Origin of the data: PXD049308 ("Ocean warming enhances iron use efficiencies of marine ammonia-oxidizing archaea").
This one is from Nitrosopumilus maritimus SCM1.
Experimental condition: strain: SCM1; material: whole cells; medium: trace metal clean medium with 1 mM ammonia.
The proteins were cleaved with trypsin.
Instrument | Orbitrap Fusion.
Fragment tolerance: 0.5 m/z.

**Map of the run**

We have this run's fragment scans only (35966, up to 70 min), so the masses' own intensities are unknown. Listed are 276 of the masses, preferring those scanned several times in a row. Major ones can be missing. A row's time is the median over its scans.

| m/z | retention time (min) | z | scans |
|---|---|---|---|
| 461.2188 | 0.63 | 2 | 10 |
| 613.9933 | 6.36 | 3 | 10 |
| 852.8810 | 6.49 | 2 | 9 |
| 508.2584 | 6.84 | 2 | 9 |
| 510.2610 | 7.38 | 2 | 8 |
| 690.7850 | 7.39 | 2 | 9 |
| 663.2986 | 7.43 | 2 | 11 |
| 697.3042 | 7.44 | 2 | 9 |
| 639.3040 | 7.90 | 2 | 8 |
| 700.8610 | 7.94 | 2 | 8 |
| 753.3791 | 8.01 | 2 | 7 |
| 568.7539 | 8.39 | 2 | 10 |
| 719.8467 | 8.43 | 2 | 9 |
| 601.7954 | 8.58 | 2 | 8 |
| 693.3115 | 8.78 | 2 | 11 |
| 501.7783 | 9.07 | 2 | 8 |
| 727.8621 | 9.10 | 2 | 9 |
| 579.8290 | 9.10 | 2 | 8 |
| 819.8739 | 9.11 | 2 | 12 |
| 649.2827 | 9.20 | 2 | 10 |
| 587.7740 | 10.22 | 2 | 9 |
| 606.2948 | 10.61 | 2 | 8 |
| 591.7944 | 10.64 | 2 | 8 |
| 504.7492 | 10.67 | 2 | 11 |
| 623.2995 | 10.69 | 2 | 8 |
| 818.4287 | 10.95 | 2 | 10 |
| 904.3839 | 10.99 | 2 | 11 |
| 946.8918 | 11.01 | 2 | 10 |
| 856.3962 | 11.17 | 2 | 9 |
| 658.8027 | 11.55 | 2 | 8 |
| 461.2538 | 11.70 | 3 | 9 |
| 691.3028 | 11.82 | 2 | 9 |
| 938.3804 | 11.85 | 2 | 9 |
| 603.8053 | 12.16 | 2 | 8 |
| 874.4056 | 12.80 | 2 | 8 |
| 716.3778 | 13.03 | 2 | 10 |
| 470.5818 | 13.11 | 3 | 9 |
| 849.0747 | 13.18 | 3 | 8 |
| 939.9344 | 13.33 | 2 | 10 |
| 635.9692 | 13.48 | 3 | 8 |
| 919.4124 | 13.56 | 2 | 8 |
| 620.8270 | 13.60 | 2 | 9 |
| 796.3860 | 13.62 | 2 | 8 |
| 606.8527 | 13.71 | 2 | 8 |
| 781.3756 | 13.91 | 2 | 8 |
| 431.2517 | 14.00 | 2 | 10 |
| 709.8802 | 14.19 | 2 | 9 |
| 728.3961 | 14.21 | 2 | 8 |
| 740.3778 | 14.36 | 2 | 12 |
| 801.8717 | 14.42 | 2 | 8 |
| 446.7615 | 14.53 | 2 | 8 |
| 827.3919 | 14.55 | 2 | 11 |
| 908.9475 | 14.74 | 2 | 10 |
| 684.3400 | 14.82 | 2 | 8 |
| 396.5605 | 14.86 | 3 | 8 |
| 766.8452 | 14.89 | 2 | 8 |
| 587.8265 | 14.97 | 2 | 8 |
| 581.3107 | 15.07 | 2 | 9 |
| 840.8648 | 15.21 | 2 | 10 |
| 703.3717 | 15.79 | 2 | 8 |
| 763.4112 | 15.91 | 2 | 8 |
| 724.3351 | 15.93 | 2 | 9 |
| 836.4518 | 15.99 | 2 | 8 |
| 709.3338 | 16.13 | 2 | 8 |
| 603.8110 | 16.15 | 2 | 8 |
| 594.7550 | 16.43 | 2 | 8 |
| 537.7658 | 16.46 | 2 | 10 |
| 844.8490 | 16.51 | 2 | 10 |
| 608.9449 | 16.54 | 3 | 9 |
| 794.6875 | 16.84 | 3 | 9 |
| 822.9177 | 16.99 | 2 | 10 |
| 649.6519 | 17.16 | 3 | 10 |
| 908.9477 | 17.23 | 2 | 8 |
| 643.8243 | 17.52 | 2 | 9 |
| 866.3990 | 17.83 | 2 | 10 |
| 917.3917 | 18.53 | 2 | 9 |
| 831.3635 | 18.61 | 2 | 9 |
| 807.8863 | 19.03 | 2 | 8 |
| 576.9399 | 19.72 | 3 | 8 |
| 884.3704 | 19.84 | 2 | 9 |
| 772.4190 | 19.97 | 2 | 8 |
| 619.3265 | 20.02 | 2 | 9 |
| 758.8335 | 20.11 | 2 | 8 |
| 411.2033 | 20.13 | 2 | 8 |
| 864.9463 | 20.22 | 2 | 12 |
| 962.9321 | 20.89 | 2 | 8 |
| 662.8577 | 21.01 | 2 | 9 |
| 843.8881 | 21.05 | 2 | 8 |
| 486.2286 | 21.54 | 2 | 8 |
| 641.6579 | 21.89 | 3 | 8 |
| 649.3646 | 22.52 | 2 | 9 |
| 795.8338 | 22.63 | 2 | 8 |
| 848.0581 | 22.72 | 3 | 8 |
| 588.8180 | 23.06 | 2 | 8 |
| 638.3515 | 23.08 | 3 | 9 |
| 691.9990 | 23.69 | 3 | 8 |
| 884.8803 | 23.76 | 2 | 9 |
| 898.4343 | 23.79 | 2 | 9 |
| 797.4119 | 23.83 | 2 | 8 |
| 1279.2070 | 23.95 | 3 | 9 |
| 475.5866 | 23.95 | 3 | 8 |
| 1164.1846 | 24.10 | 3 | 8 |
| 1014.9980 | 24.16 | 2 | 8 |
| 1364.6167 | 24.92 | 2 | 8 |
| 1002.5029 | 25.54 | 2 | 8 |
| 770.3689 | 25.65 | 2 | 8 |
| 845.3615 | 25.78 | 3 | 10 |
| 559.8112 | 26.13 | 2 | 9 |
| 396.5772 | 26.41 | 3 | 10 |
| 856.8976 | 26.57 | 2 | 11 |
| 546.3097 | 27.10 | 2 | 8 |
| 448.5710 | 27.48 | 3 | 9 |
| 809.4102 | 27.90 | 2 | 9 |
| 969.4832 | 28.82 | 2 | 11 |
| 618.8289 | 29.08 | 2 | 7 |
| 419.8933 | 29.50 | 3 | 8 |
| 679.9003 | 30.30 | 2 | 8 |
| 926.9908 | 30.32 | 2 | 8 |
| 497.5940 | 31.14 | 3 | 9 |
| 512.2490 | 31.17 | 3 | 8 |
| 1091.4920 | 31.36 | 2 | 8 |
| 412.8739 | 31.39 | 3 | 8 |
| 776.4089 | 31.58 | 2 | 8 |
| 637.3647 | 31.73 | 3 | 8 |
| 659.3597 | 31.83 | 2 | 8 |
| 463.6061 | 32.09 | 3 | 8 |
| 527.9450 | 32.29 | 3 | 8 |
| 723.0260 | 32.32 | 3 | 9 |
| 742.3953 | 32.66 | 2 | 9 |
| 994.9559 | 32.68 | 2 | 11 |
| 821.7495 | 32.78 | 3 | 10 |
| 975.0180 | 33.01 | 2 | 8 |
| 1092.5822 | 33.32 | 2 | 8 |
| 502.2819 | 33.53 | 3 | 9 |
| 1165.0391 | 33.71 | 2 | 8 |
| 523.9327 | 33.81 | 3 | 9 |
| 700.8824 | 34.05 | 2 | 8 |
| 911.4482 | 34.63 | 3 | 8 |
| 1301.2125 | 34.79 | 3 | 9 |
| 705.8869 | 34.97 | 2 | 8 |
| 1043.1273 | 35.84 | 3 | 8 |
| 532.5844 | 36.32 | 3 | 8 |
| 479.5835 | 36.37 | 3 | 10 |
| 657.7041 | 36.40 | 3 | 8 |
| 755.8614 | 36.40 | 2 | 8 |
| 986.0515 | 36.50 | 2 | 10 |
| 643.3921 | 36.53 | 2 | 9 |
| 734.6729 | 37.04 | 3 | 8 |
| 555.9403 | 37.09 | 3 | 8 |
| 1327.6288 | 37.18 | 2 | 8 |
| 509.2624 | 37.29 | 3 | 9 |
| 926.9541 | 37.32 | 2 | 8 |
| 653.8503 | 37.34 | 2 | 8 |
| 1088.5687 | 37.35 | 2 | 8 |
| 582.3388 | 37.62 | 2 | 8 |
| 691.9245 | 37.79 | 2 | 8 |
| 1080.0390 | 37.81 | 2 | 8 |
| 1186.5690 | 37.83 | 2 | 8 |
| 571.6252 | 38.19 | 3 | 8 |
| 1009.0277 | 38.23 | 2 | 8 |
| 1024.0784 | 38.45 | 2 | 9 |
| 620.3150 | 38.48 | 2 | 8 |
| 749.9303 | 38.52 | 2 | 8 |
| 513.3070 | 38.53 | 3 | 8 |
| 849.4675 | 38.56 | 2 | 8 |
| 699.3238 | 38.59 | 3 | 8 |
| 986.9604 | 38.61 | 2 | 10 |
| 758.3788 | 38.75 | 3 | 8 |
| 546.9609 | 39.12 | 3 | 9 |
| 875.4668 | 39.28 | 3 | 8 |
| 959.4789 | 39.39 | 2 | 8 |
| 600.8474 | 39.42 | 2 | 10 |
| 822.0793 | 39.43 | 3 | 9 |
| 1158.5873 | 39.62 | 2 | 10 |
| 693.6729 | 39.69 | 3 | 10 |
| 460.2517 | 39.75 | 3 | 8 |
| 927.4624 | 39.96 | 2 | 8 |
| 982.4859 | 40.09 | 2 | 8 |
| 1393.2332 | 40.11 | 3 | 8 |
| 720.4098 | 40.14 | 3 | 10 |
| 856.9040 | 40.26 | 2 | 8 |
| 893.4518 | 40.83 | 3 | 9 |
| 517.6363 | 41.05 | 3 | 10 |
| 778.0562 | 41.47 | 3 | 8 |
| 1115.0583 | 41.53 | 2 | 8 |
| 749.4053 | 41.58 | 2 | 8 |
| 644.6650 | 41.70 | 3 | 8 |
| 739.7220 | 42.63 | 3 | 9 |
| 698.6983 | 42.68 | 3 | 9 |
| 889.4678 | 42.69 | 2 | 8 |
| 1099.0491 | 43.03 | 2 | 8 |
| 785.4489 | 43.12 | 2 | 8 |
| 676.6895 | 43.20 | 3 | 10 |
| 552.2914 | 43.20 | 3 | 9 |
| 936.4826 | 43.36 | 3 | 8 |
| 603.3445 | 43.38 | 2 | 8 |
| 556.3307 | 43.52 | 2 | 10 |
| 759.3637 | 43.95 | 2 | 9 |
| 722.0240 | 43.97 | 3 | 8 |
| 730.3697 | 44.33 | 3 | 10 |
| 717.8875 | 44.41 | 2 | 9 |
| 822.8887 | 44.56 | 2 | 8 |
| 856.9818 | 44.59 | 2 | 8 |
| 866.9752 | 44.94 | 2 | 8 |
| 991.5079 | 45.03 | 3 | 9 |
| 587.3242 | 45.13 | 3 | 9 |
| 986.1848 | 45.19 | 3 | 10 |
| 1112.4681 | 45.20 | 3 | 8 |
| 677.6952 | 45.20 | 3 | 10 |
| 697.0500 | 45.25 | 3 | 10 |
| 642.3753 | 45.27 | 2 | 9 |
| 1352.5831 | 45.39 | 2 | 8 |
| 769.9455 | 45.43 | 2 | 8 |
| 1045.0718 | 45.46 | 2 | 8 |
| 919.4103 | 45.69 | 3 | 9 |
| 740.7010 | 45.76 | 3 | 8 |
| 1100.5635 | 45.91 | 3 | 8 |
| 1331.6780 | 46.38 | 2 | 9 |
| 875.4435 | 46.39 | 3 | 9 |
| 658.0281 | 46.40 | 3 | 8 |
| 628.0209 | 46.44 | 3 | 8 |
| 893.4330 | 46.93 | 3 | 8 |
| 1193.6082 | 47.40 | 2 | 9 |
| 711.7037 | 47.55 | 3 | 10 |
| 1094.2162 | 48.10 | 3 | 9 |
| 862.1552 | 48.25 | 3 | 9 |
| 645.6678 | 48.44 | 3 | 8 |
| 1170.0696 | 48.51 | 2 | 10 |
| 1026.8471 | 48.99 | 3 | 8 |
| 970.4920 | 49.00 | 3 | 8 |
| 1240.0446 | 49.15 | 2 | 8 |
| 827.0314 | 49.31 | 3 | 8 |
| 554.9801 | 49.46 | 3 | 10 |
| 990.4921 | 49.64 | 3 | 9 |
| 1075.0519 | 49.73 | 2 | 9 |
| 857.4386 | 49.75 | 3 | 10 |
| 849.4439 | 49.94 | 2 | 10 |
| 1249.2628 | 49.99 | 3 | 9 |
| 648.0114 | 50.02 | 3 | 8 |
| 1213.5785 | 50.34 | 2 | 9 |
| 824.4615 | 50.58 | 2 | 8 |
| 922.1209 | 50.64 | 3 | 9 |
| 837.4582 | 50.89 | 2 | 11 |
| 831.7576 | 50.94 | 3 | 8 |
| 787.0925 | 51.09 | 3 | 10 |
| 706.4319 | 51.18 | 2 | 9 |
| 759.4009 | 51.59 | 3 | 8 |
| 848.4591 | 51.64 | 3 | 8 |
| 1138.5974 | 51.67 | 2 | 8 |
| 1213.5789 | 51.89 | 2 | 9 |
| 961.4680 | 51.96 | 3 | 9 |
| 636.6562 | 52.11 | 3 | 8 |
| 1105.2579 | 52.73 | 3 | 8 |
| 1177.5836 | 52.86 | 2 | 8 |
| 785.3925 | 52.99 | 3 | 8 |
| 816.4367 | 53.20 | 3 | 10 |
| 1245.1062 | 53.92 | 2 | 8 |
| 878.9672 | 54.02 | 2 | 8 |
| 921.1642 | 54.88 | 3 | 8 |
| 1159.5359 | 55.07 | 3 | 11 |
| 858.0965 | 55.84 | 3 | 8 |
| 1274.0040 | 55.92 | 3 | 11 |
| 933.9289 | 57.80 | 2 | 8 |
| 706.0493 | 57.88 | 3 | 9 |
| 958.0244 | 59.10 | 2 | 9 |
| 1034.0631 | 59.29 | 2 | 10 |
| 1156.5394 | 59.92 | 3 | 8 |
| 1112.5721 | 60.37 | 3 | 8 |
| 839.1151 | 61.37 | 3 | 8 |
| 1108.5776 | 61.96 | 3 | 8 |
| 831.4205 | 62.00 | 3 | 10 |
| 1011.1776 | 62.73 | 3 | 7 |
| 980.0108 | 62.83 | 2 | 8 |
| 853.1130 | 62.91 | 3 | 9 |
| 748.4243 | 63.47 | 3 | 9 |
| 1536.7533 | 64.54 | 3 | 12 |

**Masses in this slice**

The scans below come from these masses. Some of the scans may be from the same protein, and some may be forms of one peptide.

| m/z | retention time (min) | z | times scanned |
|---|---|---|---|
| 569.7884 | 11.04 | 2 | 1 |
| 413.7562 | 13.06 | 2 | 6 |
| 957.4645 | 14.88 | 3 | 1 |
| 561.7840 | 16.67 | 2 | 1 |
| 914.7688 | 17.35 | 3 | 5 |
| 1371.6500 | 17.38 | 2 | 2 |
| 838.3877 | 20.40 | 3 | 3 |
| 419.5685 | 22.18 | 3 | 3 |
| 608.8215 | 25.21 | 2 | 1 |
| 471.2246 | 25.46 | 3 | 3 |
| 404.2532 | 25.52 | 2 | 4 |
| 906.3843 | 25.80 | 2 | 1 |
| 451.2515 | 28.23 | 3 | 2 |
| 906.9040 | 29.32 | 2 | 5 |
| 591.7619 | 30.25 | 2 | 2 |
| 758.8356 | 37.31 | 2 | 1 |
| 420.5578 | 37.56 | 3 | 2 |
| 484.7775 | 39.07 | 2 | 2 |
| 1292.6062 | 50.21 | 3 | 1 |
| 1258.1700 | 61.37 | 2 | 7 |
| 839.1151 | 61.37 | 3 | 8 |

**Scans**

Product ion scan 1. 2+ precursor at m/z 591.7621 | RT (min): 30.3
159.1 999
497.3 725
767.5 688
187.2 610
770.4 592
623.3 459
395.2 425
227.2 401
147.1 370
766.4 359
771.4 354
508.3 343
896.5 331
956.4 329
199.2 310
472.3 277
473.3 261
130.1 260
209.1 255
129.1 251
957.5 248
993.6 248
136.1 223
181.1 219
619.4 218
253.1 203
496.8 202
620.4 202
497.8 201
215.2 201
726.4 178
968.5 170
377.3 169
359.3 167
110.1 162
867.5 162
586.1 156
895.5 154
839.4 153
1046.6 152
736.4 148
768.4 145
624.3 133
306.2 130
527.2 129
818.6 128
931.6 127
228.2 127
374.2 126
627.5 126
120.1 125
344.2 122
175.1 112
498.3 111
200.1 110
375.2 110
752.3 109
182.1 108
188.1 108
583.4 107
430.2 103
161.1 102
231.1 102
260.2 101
Top hit: EPWFDMTEK
Probability correct: 99%
Protein: Citrate synthase (Nmar_1099, A9A4L7)
Fragment matches: immonium F (120.1), y1-H2O+ (129.1), y1-NH3+ (130.1), y1+ (147.1), immonium W (159.1), a2+ (199.2), b2-H2O+ (209.1), b2+ (227.2), y3-H2O+ (359.3), y3+ (377.3), b3-H2O+ (395.2), y4+ (508.3), y5+ (623.3), y5+ isotope (624.3), y6-H2O+ (752.3), y6+ (770.4), y6+ isotope (771.4), y7+ (956.4), y7+ isotope (957.5)

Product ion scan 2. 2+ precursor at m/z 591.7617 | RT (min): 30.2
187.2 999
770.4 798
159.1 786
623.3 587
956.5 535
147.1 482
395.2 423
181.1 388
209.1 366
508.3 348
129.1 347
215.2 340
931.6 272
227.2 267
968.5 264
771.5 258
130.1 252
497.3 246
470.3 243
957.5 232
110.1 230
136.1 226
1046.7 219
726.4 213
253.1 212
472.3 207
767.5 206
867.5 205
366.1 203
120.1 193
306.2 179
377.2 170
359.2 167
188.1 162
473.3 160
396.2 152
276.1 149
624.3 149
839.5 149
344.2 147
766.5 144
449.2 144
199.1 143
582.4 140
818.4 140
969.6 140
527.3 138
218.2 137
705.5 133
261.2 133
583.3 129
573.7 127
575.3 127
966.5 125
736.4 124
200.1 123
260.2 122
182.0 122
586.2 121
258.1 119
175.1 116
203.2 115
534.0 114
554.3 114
Same precursor as scan 1 and at about the same time. The peaks in common include that scan's b2+, y1+, y3+, y4+, y5+, y6+ and y7+.
Top hit: EPWFDMTEK
Probability correct: 99%
Protein: Citrate synthase (Nmar_1099, A9A4L7)
Fragment matches: immonium F (120.1), y1-H2O+ (129.1), y1+ (147.1), immonium W (159.1), a2+ (199.1), b2-H2O+ (209.1), b2+ (227.2), y2+ (276.1), y3-H2O+ (359.2), y3+ (377.2), b3-H2O+ (395.2), b3-H2O+ isotope (396.2), y4+ (508.3), y8++ (527.3), y5+ (623.3), y5+ isotope (624.3), y6+ (770.4), y6+ isotope (771.5), y7+ (956.5), y7+ isotope (957.5)

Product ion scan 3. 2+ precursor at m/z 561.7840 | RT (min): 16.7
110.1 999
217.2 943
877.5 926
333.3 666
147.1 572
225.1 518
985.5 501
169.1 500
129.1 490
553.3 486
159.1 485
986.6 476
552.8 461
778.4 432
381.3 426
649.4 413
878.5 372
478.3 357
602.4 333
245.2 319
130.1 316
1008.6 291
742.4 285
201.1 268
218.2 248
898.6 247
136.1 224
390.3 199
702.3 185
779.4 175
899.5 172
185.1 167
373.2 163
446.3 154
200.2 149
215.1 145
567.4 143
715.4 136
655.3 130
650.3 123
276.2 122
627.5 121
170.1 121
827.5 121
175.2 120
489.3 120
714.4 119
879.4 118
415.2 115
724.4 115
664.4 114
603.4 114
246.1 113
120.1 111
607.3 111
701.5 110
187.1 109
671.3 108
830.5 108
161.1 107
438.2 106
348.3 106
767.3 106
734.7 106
Top hit: HSALFADYAK
Probability correct: 99%
Protein: Uncharacterized protein (Nmar_0466, A9A176)
Fragment matches: immonium F (120.1), y1-H2O+ (129.1), immonium Y (136.1), y1+ (147.1), y2-H2O+ (200.2), y2-NH3+ (201.1), y2+ (218.2), b2+ (225.1), y3+ (381.3), precursor-H2O++ (552.8), y5+ (567.4), b6+ (627.5), y6+ (714.4), b7-H2O+ (724.4), b7+ (742.4), y7+ (827.5), y8+ (898.6), y8+ isotope (899.5), y9+ (985.5)

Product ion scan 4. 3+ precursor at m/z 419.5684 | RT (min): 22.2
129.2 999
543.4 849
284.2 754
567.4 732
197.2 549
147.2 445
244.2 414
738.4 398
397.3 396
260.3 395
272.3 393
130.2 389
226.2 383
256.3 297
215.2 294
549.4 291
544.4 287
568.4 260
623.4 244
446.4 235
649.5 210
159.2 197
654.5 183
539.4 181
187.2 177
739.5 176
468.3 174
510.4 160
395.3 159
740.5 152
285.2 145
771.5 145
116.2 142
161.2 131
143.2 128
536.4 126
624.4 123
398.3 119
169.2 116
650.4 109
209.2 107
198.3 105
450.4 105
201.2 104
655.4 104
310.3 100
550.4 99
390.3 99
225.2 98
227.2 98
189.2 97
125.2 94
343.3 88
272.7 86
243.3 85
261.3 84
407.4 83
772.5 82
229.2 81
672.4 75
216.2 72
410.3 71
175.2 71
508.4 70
Top hit: EIDKVEPWIK
Probability correct: 99%
Protein: Citrate synthase (Nmar_1099, A9A4L7)
Fragment matches: y1-H2O+ (129.2), y1+ (147.2), immonium W (159.2), a2+ (215.2), b2-H2O+ (225.2), b2+ or y2-NH3+ (243.3), y2+ (260.3), y4++ (272.3), b5-H2O++ (284.2), b7-H2O++ (397.3), y3+ (446.4), y7++ (450.4), b4-H2O+ (468.3), y4+ (543.4), y4+ isotope (544.4), y5+ (672.4), y6+ (771.5), y6+ isotope (772.5)

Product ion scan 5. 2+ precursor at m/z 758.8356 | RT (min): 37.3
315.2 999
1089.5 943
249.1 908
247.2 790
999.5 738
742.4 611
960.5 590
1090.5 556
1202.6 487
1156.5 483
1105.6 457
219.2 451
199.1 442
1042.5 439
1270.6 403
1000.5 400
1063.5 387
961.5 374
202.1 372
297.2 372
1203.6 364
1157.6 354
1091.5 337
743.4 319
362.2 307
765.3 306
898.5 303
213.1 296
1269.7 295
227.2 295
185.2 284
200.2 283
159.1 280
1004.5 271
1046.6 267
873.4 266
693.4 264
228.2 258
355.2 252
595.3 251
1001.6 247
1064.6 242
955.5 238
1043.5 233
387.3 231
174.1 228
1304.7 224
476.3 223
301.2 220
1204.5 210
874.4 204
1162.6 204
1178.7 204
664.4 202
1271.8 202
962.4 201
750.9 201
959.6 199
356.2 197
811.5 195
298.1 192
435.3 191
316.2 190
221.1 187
Top hit: NSLIESMFC[Carbamidomethyl]C[Carbamidomethyl]QK
Probability correct: 99%
Protein: Uncharacterized protein (Nmar_0466, A9A176)
Fragment matches: a2+ (174.1), b2-NH3+ (185.2), b2+ (202.1), b3-H2O+ (297.2), b3+ (315.2), y3+ (435.3), y4+ (595.3), y5+ (742.4), y5+ isotope (743.4), y6+ (873.4), y7+ (960.5), y7+ isotope (961.5), y8+ (1089.5), y8+ isotope (1090.5), y9+ (1202.6), y9+ isotope (1203.6)

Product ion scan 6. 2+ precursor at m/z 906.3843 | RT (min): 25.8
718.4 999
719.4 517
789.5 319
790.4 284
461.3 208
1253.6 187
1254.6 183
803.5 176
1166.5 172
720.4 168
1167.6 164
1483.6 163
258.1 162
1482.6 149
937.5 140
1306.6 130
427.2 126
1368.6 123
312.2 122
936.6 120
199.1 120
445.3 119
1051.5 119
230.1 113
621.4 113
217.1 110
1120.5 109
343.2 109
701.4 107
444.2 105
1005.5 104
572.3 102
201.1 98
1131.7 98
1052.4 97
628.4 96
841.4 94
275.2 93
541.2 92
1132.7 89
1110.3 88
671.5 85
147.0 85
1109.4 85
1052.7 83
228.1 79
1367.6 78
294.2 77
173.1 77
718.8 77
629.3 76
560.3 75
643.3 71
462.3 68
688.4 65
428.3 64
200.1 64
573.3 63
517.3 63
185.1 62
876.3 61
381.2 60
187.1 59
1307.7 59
Top hit: ESIDNSDDFAPC[Carbamidomethyl]WQK
Probability correct: 99%
Protein: Uncharacterized protein (Nmar_0466, A9A176)
Fragment matches: y1+ (147.0), b2-H2O+ (199.1), b2+ (217.1), y2-NH3+ (258.1), y2+ (275.2), b3-H2O+ (312.2), b4-H2O+ (427.2), y3-NH3+ (444.2), b4+ (445.3), y3+ (461.3), y3+ isotope (462.3), y8-H2O++ (517.3), b5-H2O+ (541.2), y4+ (621.4), b6-H2O+ (628.4), y5-NH3+ (701.4), y5+ (718.4), y6+ (789.5), b8+ (876.3), y7+ (936.6), b9-H2O+ (1005.5), y8+ (1051.5), y8+ isotope (1052.4), y9+ (1166.5), y10+ (1253.6), y10+ isotope (1254.6), y11+ (1367.6), y12+ (1482.6), y12+ isotope (1483.6)

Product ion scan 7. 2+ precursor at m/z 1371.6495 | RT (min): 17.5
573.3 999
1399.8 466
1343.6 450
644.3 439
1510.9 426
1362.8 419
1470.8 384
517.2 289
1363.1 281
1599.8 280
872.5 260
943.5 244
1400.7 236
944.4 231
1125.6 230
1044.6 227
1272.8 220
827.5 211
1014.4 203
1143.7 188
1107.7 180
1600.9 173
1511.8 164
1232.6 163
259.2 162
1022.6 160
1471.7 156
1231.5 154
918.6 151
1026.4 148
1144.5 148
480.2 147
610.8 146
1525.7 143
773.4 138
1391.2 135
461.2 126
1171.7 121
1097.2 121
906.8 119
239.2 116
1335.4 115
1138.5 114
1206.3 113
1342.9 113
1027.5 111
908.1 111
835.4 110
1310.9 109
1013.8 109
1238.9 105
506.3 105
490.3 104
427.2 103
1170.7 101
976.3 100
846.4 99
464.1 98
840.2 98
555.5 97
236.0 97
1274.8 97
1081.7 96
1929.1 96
Top hit: TKSEAPAEETVEAPAEETVEAPAEEK
Probability correct: 90%
Protein: Small ribosomal subunit protein uS4 (rps4, A9A436)
Fragment matches: y2-NH3+ (259.2), b5+ (517.2), y5+ (573.3), y6+ (644.3), y7+ (773.4), y8+ (872.5), b9+ (943.5), b10-H2O+ (1026.4), b10+ (1044.6), b11-H2O+ (1125.6), b11+ (1143.7), b11+ isotope (1144.5), y11+ (1231.5), b12+ (1272.8), b13+ (1343.6), precursor-H2O++ (1362.8), y13+ (1399.8), y13+ isotope (1400.7), y14+ (1470.8), y14+ isotope (1471.7), y15+ (1599.8), y15+ isotope (1600.9), y18+ (1929.1)

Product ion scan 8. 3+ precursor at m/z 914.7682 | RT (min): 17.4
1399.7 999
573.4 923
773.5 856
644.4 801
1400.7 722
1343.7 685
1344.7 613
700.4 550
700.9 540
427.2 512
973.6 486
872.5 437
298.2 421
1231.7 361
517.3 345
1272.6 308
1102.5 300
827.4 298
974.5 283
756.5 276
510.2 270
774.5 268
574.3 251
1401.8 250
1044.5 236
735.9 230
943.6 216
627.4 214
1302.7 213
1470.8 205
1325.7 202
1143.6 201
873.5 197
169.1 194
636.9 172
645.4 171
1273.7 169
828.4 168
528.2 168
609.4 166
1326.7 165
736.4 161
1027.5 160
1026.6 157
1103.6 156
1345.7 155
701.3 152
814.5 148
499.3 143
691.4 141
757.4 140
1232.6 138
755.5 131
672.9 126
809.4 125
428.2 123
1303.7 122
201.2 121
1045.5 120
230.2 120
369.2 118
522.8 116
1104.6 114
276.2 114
The same neutral mass as scan 7, at another charge and at about the same time. The peaks in common include that scan's b13+, y5+, y6+, y7+, y8+, y11+, y13+ and y14+.
Top hit: TKSEAPAEETVEAPAEETVEAPAEEK
Probability correct: 99%
Protein: Small ribosomal subunit protein uS4 (rps4, A9A436)
Fragment matches: b2+ (230.2), y2+ (276.2), b5-H2O+ (499.3), b5+ (517.3), b10++ (522.8), y5+ (573.4), y5+ isotope (574.3), y6-NH3+ (627.4), b12++ (636.9), y6+ (644.4), y6+ isotope (645.4), y13-H2O++ (691.4), y13++ (700.4), y14++ (735.9), y7-H2O+ (755.5), b15++ or y7-NH3+ (756.5), y7+ (773.5), y7+ isotope (774.5), b8+ (814.5), y8+ (872.5), y8+ isotope (873.5), b9+ (943.6), y9+ (973.6), y9+ isotope (974.5), b10-H2O+ (1026.6), b10-NH3+ (1027.5), b10+ (1044.5), b10+ isotope (1045.5), y10+ (1102.5), y10+ isotope (1103.6), b11+ (1143.6), y11+ (1231.7), y11+ isotope (1232.6), b12+ (1272.6), b12+ isotope (1273.7), y12+ (1302.7), y12+ isotope (1303.7), b13-H2O+ (1325.7), b13-H2O+ isotope (1326.7), b13+ (1343.7), b13+ isotope (1344.7), y13+ (1399.7), y13+ isotope (1400.7), y14+ (1470.8)

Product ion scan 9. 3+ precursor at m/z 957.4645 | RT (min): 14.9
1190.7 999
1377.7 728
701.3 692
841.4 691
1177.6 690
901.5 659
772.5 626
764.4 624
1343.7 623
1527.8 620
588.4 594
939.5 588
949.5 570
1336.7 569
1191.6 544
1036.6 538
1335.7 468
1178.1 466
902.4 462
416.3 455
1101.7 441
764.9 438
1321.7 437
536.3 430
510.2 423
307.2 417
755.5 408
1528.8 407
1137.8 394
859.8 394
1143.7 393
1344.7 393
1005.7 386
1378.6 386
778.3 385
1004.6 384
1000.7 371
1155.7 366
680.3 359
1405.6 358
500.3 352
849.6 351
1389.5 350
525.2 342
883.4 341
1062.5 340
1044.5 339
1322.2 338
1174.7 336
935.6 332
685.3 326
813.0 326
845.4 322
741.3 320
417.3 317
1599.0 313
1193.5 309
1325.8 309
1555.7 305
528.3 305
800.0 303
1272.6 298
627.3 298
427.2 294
Relative to scan 7, the neutral mass is about 128.09 Da heavier. Shared peaks include that scan's b10+, b11+, b12+ and b13+. Moved by the same mass: scan 7's y5+ to 701.3 (y6+ here), y6+ to 772.5 (y7+ here), y7+ to 901.5 (y8+ here), y8+ to 1000.7 (y9+ here), y13+ to 1527.8 (y14+ here).
Top hit: TKSEAPAEETVEAPAEETVEAPAEEKK
Probability correct: 99%
Protein: Small ribosomal subunit protein uS4 (rps4, A9A436)
Fragment matches: y14+++ (510.2), b7+ (685.3), y6+ (701.3), y14++ (764.4), y7+ (772.5), y15++ (800.0), y8+ (901.5), y8+ isotope (902.4), y9+ (1000.7), b10+ (1044.5), y10+ (1101.7), b11+ (1143.7), y22++ (1177.6), b12+ (1272.6), b13+ (1343.7), b13+ isotope (1344.7), y14+ (1527.8), y14+ isotope (1528.8)

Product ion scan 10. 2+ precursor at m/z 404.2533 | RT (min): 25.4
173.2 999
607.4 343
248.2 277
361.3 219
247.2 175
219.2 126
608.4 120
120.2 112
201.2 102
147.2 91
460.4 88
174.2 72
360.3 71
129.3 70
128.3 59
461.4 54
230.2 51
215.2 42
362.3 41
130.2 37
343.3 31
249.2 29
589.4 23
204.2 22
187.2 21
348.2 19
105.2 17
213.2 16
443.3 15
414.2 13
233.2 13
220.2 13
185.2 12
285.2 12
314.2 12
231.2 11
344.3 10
Top hit: SIFVLTK
Probability correct: 99%
Protein: Late embryogenesis abundant protein LEA-2 subgroup domain-containing protein (Nmar_1735, A9A2V4)
Fragment matches: immonium F (120.2), y1-H2O+ (129.3), y1+ (147.2), a2+ (173.2), b2+ (201.2), y2-H2O+ (230.2), y2+ (248.2), y3-H2O+ (343.3), y3+ (361.3), y3+ isotope (362.3), y4+ (460.4), y5-H2O+ (589.4), y5+ (607.4), y5+ isotope (608.4)

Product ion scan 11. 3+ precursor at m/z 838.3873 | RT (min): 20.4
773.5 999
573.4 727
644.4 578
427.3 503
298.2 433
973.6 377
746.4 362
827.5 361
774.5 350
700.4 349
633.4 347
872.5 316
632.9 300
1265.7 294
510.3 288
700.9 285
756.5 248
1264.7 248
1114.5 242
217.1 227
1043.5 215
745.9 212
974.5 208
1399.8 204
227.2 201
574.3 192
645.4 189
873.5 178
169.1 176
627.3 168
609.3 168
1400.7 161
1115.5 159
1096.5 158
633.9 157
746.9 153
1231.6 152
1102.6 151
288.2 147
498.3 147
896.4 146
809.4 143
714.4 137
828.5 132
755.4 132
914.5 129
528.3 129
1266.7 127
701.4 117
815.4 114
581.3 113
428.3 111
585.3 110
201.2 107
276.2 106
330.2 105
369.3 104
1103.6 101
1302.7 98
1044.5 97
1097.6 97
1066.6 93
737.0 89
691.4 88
Against scan 8, this peptide measures about 229.14 Da lighter. Recurring here: scan 8's y7+, y8+, y9+, y10+, y11+, y12+, y13+ and y13++. Shifted by that mass: scan 8's b5+ to 288.2 (b3+ here), b8+ to 585.3 (b6+ here), b9+ to 714.4 (b7+ here), b10+ to 815.4 (b8+ here), b11+ to 914.5 (b9+ here).
Top hit: SEAPAEETVEAPAEETVEAPAEEK
Probability correct: 99%
Protein: Small ribosomal subunit protein uS4 (rps4, A9A436)
Fragment matches: b2+ (217.1), y2+ (276.2), b3+ (288.2), y5+ (573.4), y5+ isotope (574.3), b6+ (585.3), y6-NH3+ (627.3), b13-H2O++ (632.9), y6+ (644.4), y6+ isotope (645.4), y13-H2O++ (691.4), y13++ (700.4), b7+ (714.4), y7-H2O+ (755.4), y7+ (773.5), y7+ isotope (774.5), b8+ (815.4), y8+ (872.5), y8+ isotope (873.5), b9-H2O+ (896.4), b9+ (914.5), y9+ (973.6), y9+ isotope (974.5), b10+ (1043.5), b10+ isotope (1044.5), b11-H2O+ (1096.5), b11-H2O+ isotope (1097.6), y10+ (1102.6), y10+ isotope (1103.6), b11+ (1114.5), b11+ isotope (1115.5), y11+ (1231.6), y12+ (1302.7), y13+ (1399.8), y13+ isotope (1400.7)

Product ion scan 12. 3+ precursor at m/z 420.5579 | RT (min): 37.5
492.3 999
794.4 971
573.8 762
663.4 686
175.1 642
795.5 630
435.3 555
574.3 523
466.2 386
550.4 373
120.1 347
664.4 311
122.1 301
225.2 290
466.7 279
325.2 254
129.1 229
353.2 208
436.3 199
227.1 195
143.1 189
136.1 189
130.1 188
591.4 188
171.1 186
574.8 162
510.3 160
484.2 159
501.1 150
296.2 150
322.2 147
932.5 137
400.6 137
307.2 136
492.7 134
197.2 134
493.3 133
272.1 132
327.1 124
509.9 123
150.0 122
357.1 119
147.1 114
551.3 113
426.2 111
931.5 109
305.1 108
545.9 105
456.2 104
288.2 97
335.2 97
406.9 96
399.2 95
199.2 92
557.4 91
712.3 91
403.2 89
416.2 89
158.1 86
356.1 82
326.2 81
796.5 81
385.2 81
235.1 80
Top hit: LGASHMLDFLR
Probability correct: 99%
Protein: Uncharacterized protein (Nmar_0466, A9A176)
Fragment matches: immonium F (120.1), a2+ (143.1), y1-NH3+ (158.1), b2+ (171.1), y1+ (175.1), y2+ (288.2), y3+ (435.3), y3+ isotope (436.3), y7++ (466.7), y8++ (509.9), y4+ (550.4), y4+ isotope (551.3), y10++ (573.8), y5+ (663.4), y5+ isotope (664.4), y6+ (794.4), y6+ isotope (795.5), y7+ (931.5)

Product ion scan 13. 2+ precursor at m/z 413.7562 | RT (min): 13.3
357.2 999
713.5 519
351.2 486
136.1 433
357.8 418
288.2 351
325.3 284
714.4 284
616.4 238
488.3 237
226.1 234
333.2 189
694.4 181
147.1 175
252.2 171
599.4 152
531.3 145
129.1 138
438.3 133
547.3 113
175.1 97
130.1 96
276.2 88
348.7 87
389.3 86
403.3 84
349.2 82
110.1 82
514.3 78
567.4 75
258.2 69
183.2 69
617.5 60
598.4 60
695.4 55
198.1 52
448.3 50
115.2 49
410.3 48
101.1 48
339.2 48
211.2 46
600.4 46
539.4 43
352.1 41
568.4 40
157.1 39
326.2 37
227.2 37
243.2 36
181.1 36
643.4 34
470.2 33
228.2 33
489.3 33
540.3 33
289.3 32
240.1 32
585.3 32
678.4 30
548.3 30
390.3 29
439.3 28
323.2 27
Top hit: IPQVLEK
Probability correct: 99%
Protein: Small ribosomal subunit protein uS4 (rps4, A9A436)
Fragment matches: y1-H2O+ (129.1), y1+ (147.1), a2+ (183.2), b2+ (211.2), y2-H2O+ (258.2), y2+ (276.2), b3+ (339.2), y6++ (357.2), y3+ (389.3), y3+ isotope (390.3), a4+ (410.3), b4+ (438.3), b4+ isotope (439.3), y4-H2O+ (470.2), y4+ (488.3), y4+ isotope (489.3), y5-H2O+ (598.4), y5-NH3+ (599.4), y5-NH3+ isotope (600.4), y5+ (616.4), y5+ isotope (617.5), y6+ (713.5), y6+ isotope (714.4)

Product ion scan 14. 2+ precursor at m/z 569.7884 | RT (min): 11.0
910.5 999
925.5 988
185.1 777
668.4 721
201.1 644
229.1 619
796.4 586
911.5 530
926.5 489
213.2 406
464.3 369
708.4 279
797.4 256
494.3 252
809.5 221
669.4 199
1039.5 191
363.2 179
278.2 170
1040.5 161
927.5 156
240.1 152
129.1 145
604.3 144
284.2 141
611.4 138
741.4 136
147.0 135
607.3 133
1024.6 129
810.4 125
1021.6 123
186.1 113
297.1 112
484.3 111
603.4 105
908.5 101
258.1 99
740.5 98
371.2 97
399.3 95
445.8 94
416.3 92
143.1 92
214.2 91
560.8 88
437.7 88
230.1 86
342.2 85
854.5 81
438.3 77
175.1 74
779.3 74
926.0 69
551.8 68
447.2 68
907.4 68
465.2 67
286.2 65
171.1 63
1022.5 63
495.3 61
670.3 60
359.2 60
Top hit: VETTTISEMK
Probability correct: 99%
Protein: Citrate synthase (Nmar_1099, A9A4L7)
Fragment matches: y1-H2O+ (129.1), y1+ (147.0), a2+ (201.1), b2+ (229.1), y2+ (278.2), y4+ (494.3), y4+ isotope (495.3), precursor-H2O++ (560.8), y5+ (607.3), y6+ (708.4), y7+ (809.5), y7+ isotope (810.4), y8+ (910.5), y8+ isotope (911.5), y9-H2O+ (1021.6), y9+ (1039.5)

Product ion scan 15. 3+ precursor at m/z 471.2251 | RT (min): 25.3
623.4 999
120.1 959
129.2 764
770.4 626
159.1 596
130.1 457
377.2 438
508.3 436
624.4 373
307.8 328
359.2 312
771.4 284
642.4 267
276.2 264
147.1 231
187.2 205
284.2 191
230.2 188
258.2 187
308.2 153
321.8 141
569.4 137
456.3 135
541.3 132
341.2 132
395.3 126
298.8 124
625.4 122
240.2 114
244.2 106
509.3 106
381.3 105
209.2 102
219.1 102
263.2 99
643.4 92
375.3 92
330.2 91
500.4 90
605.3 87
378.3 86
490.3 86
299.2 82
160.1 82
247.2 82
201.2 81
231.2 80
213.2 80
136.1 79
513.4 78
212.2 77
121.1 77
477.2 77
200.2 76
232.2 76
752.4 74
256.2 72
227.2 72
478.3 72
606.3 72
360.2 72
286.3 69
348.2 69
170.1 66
Compared with scan 1, the neutral mass is about 229.14 Da heavier. Recurring here: that scan's y1+, y3+, y4+, y5+ and y6+. Moved by the same mass: scan 1's b2+ to 456.3 (b4+ here).
Top hit: TKEPWFDMTEK
Probability correct: 99%
Protein: Citrate synthase (Nmar_1099, A9A4L7)
Fragment matches: immonium F (120.1), y1-H2O+ (129.2), y1+ (147.1), immonium W (159.1), b2-H2O+ (212.2), b2-NH3+ (213.2), b2+ (230.2), y2-H2O+ (258.2), y2+ (276.2), b5++ (321.8), b3-H2O+ (341.2), b3+ (359.2), y3+ (377.2), y3+ isotope (378.3), b6++ (395.3), b4+ (456.3), y4-H2O+ (490.3), y4+ (508.3), y4+ isotope (509.3), y5-H2O+ (605.3), y5+ (623.4), y5+ isotope (624.4), b5+ (642.4), b5+ isotope (643.4), y6-H2O+ (752.4), y6+ (770.4), y6+ isotope (771.4)

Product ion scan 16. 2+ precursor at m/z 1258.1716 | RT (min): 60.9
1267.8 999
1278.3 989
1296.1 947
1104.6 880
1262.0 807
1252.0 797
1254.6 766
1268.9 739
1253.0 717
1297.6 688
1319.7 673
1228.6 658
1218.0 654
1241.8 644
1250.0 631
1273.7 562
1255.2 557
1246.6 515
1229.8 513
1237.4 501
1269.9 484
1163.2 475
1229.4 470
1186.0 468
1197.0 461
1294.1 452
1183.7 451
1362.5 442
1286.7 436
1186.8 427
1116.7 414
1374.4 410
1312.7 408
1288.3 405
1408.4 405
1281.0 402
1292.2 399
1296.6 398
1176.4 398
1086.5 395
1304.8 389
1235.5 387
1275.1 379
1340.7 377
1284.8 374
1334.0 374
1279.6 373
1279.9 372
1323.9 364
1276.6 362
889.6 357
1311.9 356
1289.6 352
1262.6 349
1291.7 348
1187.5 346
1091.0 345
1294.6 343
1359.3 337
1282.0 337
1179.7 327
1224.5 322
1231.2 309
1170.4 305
Top hit: IGLVSSDATLDDVLNLTANDLLSR
Probability correct: 60%
Protein: Small ribosomal subunit protein uS4 (rps4, A9A436), if the peptide is right
Fragment matches: y8+ (889.6), y10+ (1116.7), b12+ (1187.5), b13+ (1286.7)

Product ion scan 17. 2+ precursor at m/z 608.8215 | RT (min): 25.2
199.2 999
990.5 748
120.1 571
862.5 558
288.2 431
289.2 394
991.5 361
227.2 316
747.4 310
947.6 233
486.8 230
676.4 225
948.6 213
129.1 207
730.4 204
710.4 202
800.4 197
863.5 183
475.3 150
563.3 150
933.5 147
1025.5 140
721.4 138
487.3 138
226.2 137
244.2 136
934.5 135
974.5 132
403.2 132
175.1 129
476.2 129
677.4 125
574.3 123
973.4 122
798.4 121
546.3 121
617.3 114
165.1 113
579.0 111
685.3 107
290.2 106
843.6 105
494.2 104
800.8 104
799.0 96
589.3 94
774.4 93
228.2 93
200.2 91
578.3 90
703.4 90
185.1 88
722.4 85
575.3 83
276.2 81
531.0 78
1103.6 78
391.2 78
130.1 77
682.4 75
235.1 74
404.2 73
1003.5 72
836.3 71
Top hit: IIQDASWDLR
Probability correct: 99%
Protein: Uncharacterized protein (Nmar_0466, A9A176)
Fragment matches: y1+ (175.1), a2+ (199.2), b2+ (227.2), y2+ (288.2), y3+ (403.2), y4+ (589.3), y5+ (676.4), y5+ isotope (677.4), y6-NH3+ (730.4), y6+ (747.4), y7+ (862.5), y7+ isotope (863.5), y8-NH3+ (973.4), y8+ (990.5), y8+ isotope (991.5), b9-NH3+ (1025.5), y9+ (1103.6)

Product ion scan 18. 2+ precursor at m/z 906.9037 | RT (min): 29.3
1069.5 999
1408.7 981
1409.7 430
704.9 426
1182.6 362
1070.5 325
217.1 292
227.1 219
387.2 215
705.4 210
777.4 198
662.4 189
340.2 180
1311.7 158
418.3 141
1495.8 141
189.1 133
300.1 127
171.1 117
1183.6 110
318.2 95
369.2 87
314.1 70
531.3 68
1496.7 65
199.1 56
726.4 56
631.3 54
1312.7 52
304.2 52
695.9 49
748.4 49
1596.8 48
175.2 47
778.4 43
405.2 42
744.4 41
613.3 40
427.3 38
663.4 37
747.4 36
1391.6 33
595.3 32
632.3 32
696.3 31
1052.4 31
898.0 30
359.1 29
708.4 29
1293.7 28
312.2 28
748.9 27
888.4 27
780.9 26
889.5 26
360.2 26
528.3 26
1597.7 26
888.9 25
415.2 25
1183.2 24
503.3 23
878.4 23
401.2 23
Top hit: SETSPEIYEDMINER
Probability correct: 99%
Protein: Late embryogenesis abundant protein LEA-2 subgroup domain-containing protein (Nmar_1735, A9A2V4)
Fragment matches: y1+ (175.2), a2+ (189.1), b2-H2O+ (199.1), b2+ (217.1), b3-H2O+ (300.1), y2+ (304.2), b3+ (318.2), b4-H2O+ (387.2), y3-NH3+ (401.2), b4+ (405.2), y3+ (418.3), y4+ (531.3), b6-H2O+ (613.3), b6+ (631.3), y5+ (662.4), y5+ isotope (663.4), y11-H2O++ (695.9), y11++ (704.9), b7-H2O+ (726.4), b7+ (744.4), y12++ (748.4), y6+ (777.4), y6+ isotope (778.4), y7-H2O+ (888.4), precursor-H2O++ (898.0), y8-NH3+ (1052.4), y8+ (1069.5), y8+ isotope (1070.5), y9+ (1182.6), y10-H2O+ (1293.7), y10+ (1311.7), y10+ isotope (1312.7), y11-NH3+ (1391.6), y11+ (1408.7), y11+ isotope (1409.7), y12+ (1495.8), y12+ isotope (1496.7), y13+ (1596.8), y13+ isotope (1597.7)

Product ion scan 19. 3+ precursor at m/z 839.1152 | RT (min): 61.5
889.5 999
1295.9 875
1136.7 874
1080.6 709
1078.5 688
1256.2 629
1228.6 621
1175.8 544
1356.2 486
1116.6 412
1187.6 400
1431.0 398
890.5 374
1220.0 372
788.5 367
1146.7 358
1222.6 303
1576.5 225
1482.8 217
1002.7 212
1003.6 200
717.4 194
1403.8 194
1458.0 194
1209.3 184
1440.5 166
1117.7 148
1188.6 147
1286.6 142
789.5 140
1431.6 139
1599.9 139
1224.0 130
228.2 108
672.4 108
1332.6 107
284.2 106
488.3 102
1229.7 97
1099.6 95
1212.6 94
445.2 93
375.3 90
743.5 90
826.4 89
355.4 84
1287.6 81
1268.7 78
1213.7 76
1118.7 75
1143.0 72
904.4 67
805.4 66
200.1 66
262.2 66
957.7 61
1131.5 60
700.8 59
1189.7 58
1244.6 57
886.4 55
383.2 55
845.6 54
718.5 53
Top hit: IGLVSSDATLDDVLNLTANDLLSR
Probability correct: 99%
Protein: Small ribosomal subunit protein uS4 (rps4, A9A436)
Fragment matches: y2+ (262.2), b3+ (284.2), y3+ (375.3), b4+ (383.2), y8++ (445.2), y4+ (488.3), b7+ (672.4), y6+ (717.4), y6+ isotope (718.5), b8+ (743.5), y7+ (788.5), y7+ isotope (789.5), b9-H2O+ (826.4), y8+ (889.5), y8+ isotope (890.5), b10+ (957.7), y9+ (1002.7), y10-NH3+ (1099.6), y10+ (1116.6), y10+ isotope (1117.7), b12+ (1187.6), b12+ isotope (1188.6), y11-NH3+ (1212.6), y11-NH3+ isotope (1213.7), y11+ (1229.7), b13-H2O+ (1268.7), b13+ (1286.6), b13+ isotope (1287.6)

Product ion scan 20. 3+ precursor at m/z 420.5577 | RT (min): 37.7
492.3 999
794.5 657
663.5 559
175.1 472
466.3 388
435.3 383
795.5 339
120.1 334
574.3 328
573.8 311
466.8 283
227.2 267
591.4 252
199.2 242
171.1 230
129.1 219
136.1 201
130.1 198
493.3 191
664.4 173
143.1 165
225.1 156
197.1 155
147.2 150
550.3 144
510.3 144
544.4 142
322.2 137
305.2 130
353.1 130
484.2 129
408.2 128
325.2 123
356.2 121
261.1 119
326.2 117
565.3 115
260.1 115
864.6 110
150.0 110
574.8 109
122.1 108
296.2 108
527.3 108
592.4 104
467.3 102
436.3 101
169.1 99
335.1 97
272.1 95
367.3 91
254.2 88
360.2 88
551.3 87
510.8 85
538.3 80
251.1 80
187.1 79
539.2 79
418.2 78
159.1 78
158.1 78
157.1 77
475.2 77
Same precursor as scan 12 and at about the same time. Shared peaks include scan 12's b2+, y1+, y3+, y4+, y5+, y6+ and y10++.
Top hit: LGASHMLDFLR
Probability correct: 99%
Protein: Uncharacterized protein (Nmar_0466, A9A176)
Fragment matches: immonium F (120.1), a2+ (143.1), y1-H2O+ (157.1), y1-NH3+ (158.1), b2+ (171.1), y1+ (175.1), y3+ (435.3), y3+ isotope (436.3), b5+ or y7++ (466.3), y4+ (550.3), y10++ (573.8), y5+ (663.5), y5+ isotope (664.4), y6+ (794.5), y6+ isotope (795.5)

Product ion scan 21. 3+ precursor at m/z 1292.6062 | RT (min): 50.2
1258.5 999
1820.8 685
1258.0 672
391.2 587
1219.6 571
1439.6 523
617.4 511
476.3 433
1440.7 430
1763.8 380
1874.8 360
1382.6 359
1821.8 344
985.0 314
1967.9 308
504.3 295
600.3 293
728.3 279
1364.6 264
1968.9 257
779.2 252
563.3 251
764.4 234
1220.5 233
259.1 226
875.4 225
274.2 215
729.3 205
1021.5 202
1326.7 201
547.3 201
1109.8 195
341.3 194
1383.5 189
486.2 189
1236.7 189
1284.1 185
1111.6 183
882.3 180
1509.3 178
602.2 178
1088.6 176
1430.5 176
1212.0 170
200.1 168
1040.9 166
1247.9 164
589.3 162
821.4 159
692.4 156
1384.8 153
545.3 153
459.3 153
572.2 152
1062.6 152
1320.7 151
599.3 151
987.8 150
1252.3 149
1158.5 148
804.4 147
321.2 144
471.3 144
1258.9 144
Top hit: no confident match

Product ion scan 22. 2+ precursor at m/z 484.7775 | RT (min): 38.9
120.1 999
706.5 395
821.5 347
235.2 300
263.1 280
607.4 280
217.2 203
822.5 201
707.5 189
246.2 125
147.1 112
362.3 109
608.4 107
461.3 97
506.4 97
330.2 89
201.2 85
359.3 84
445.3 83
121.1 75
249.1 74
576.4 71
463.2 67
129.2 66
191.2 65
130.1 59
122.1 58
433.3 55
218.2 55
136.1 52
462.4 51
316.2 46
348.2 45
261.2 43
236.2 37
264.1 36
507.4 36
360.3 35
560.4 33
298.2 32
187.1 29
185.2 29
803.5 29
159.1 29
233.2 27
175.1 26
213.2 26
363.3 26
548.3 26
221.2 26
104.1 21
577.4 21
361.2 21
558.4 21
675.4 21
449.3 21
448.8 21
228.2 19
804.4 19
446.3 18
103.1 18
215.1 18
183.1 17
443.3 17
Top hit: FDVTFLVK
Probability correct: 99%
Protein: Late embryogenesis abundant protein LEA-2 subgroup domain-containing protein (Nmar_1735, A9A2V4)
Fragment matches: y1-H2O+ (129.2), y1+ (147.1), y2-H2O+ (228.2), a2+ (235.2), y2+ (246.2), b2+ (263.1), y3+ (359.3), b3+ (362.3), b3+ isotope (363.3), b4-H2O+ (445.3), b4-H2O+ isotope (446.3), b4+ (463.2), y4+ (506.4), y4+ isotope (507.4), y5+ (607.4), y5+ isotope (608.4), y6+ (706.5), y6+ isotope (707.5), y7-H2O+ (803.5), y7+ (821.5)

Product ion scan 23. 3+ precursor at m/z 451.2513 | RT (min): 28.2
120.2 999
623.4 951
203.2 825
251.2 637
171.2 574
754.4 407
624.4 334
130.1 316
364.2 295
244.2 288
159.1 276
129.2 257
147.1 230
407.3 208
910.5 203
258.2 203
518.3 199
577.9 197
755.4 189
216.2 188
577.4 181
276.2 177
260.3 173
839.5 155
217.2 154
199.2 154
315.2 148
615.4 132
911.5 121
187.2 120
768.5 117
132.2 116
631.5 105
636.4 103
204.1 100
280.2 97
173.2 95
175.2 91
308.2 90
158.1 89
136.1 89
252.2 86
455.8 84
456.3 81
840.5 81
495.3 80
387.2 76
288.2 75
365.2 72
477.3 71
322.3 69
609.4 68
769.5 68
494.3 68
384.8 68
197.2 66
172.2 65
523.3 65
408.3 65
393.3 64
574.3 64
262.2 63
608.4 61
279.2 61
Top hit: VVGWAAHIIEEK
Probability correct: 99%
Protein: Citrate synthase (Nmar_1099, A9A4L7)
Fragment matches: y1-H2O+ (129.2), y1-NH3+ (130.1), y1+ (147.1), immonium W (159.1), a2+ (171.2), b2+ (199.2), y3++ (203.2), y2-H2O+ (258.2), y2+ (276.2), y6++ (384.8), y3-H2O+ (387.2), y8++ (455.8), b5-H2O+ (495.3), y4+ (518.3), y10++ (577.4), y5+ (631.5), y6+ (768.5), y6+ isotope (769.5), y7+ (839.5), y7+ isotope (840.5), y8+ (910.5), y8+ isotope (911.5)

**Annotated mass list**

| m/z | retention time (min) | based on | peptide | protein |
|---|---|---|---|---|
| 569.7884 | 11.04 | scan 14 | VETTTISEMK | Citrate synthase (A9A4L7) |
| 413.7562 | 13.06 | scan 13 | IPQVLEK | rps4 |
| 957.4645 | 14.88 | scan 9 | TKSEAPAEETVEAPAEETVEAPAEEKK | rps4 |
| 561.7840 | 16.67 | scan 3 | HSALFADYAK | Uncharacterized protein (A9A176) |
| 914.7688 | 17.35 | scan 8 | TKSEAPAEETVEAPAEETVEAPAEEK | rps4 |
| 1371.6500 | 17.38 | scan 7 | TKSEAPAEETVEAPAEETVEAPAEEK | rps4 |
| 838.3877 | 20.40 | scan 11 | SEAPAEETVEAPAEETVEAPAEEK | rps4 |
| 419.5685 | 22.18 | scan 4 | EIDKVEPWIK | Citrate synthase (A9A4L7) |
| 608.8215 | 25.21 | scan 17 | IIQDASWDLR | Uncharacterized protein (A9A176) |
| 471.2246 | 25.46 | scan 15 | TKEPWFDMTEK | Citrate synthase (A9A4L7) |
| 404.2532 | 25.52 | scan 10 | SIFVLTK | Late embryogenesis abundant protein LEA-2 subgroup domain-containing protein (A9A2V4) |
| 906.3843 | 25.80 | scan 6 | ESIDNSDDFAPC[Carbamidomethyl]WQK | Uncharacterized protein (A9A176) |
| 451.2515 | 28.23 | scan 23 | VVGWAAHIIEEK | Citrate synthase (A9A4L7) |
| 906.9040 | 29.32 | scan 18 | SETSPEIYEDMINER | Late embryogenesis abundant protein LEA-2 subgroup domain-containing protein (A9A2V4) |
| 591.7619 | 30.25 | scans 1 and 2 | EPWFDMTEK | Citrate synthase (A9A4L7) |
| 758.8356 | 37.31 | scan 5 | NSLIESMFC[Carbamidomethyl]C[Carbamidomethyl]QK | Uncharacterized protein (A9A176) |
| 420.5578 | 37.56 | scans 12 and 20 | LGASHMLDFLR | Uncharacterized protein (A9A176) |
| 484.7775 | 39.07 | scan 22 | FDVTFLVK | Late embryogenesis abundant protein LEA-2 subgroup domain-containing protein (A9A2V4) |
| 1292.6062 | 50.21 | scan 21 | unknown | - |
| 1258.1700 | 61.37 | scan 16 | IGLVSSDATLDDVLNLTANDLLSR (uncertain) | rps4, if the peptide is right |
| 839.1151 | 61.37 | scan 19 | IGLVSSDATLDDVLNLTANDLLSR | rps4 |

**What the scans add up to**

- Scans 1, 2, 4, 14, 15 and 23: 5 peptides of Citrate synthase (Nmar_1099, A9A4L7). These scans cover residues 235-244, 282-302 and 340-351 of its 387 residues.
- Scans 3, 5, 6, 12, 17 and 20: 5 peptides of Uncharacterized protein (Nmar_0466, A9A176). These scans cover residues 79-88, 98-119, 122-136 and 154-164 of its 293 residues.
- Scans 7, 8, 9, 11, 13 and 19: 5 peptides of Small ribosomal subunit protein uS4 (rps4, A9A436). These scans cover residues 80-103 and 160-193 of its 201 residues. Scan 16 may belong here too.
- Scans 10, 18 and 22: 3 peptides of Late embryogenesis abundant protein LEA-2 subgroup domain-containing protein (Nmar_1735, A9A2V4). These scans cover residues 58-65 and 116-137 of its 164 residues.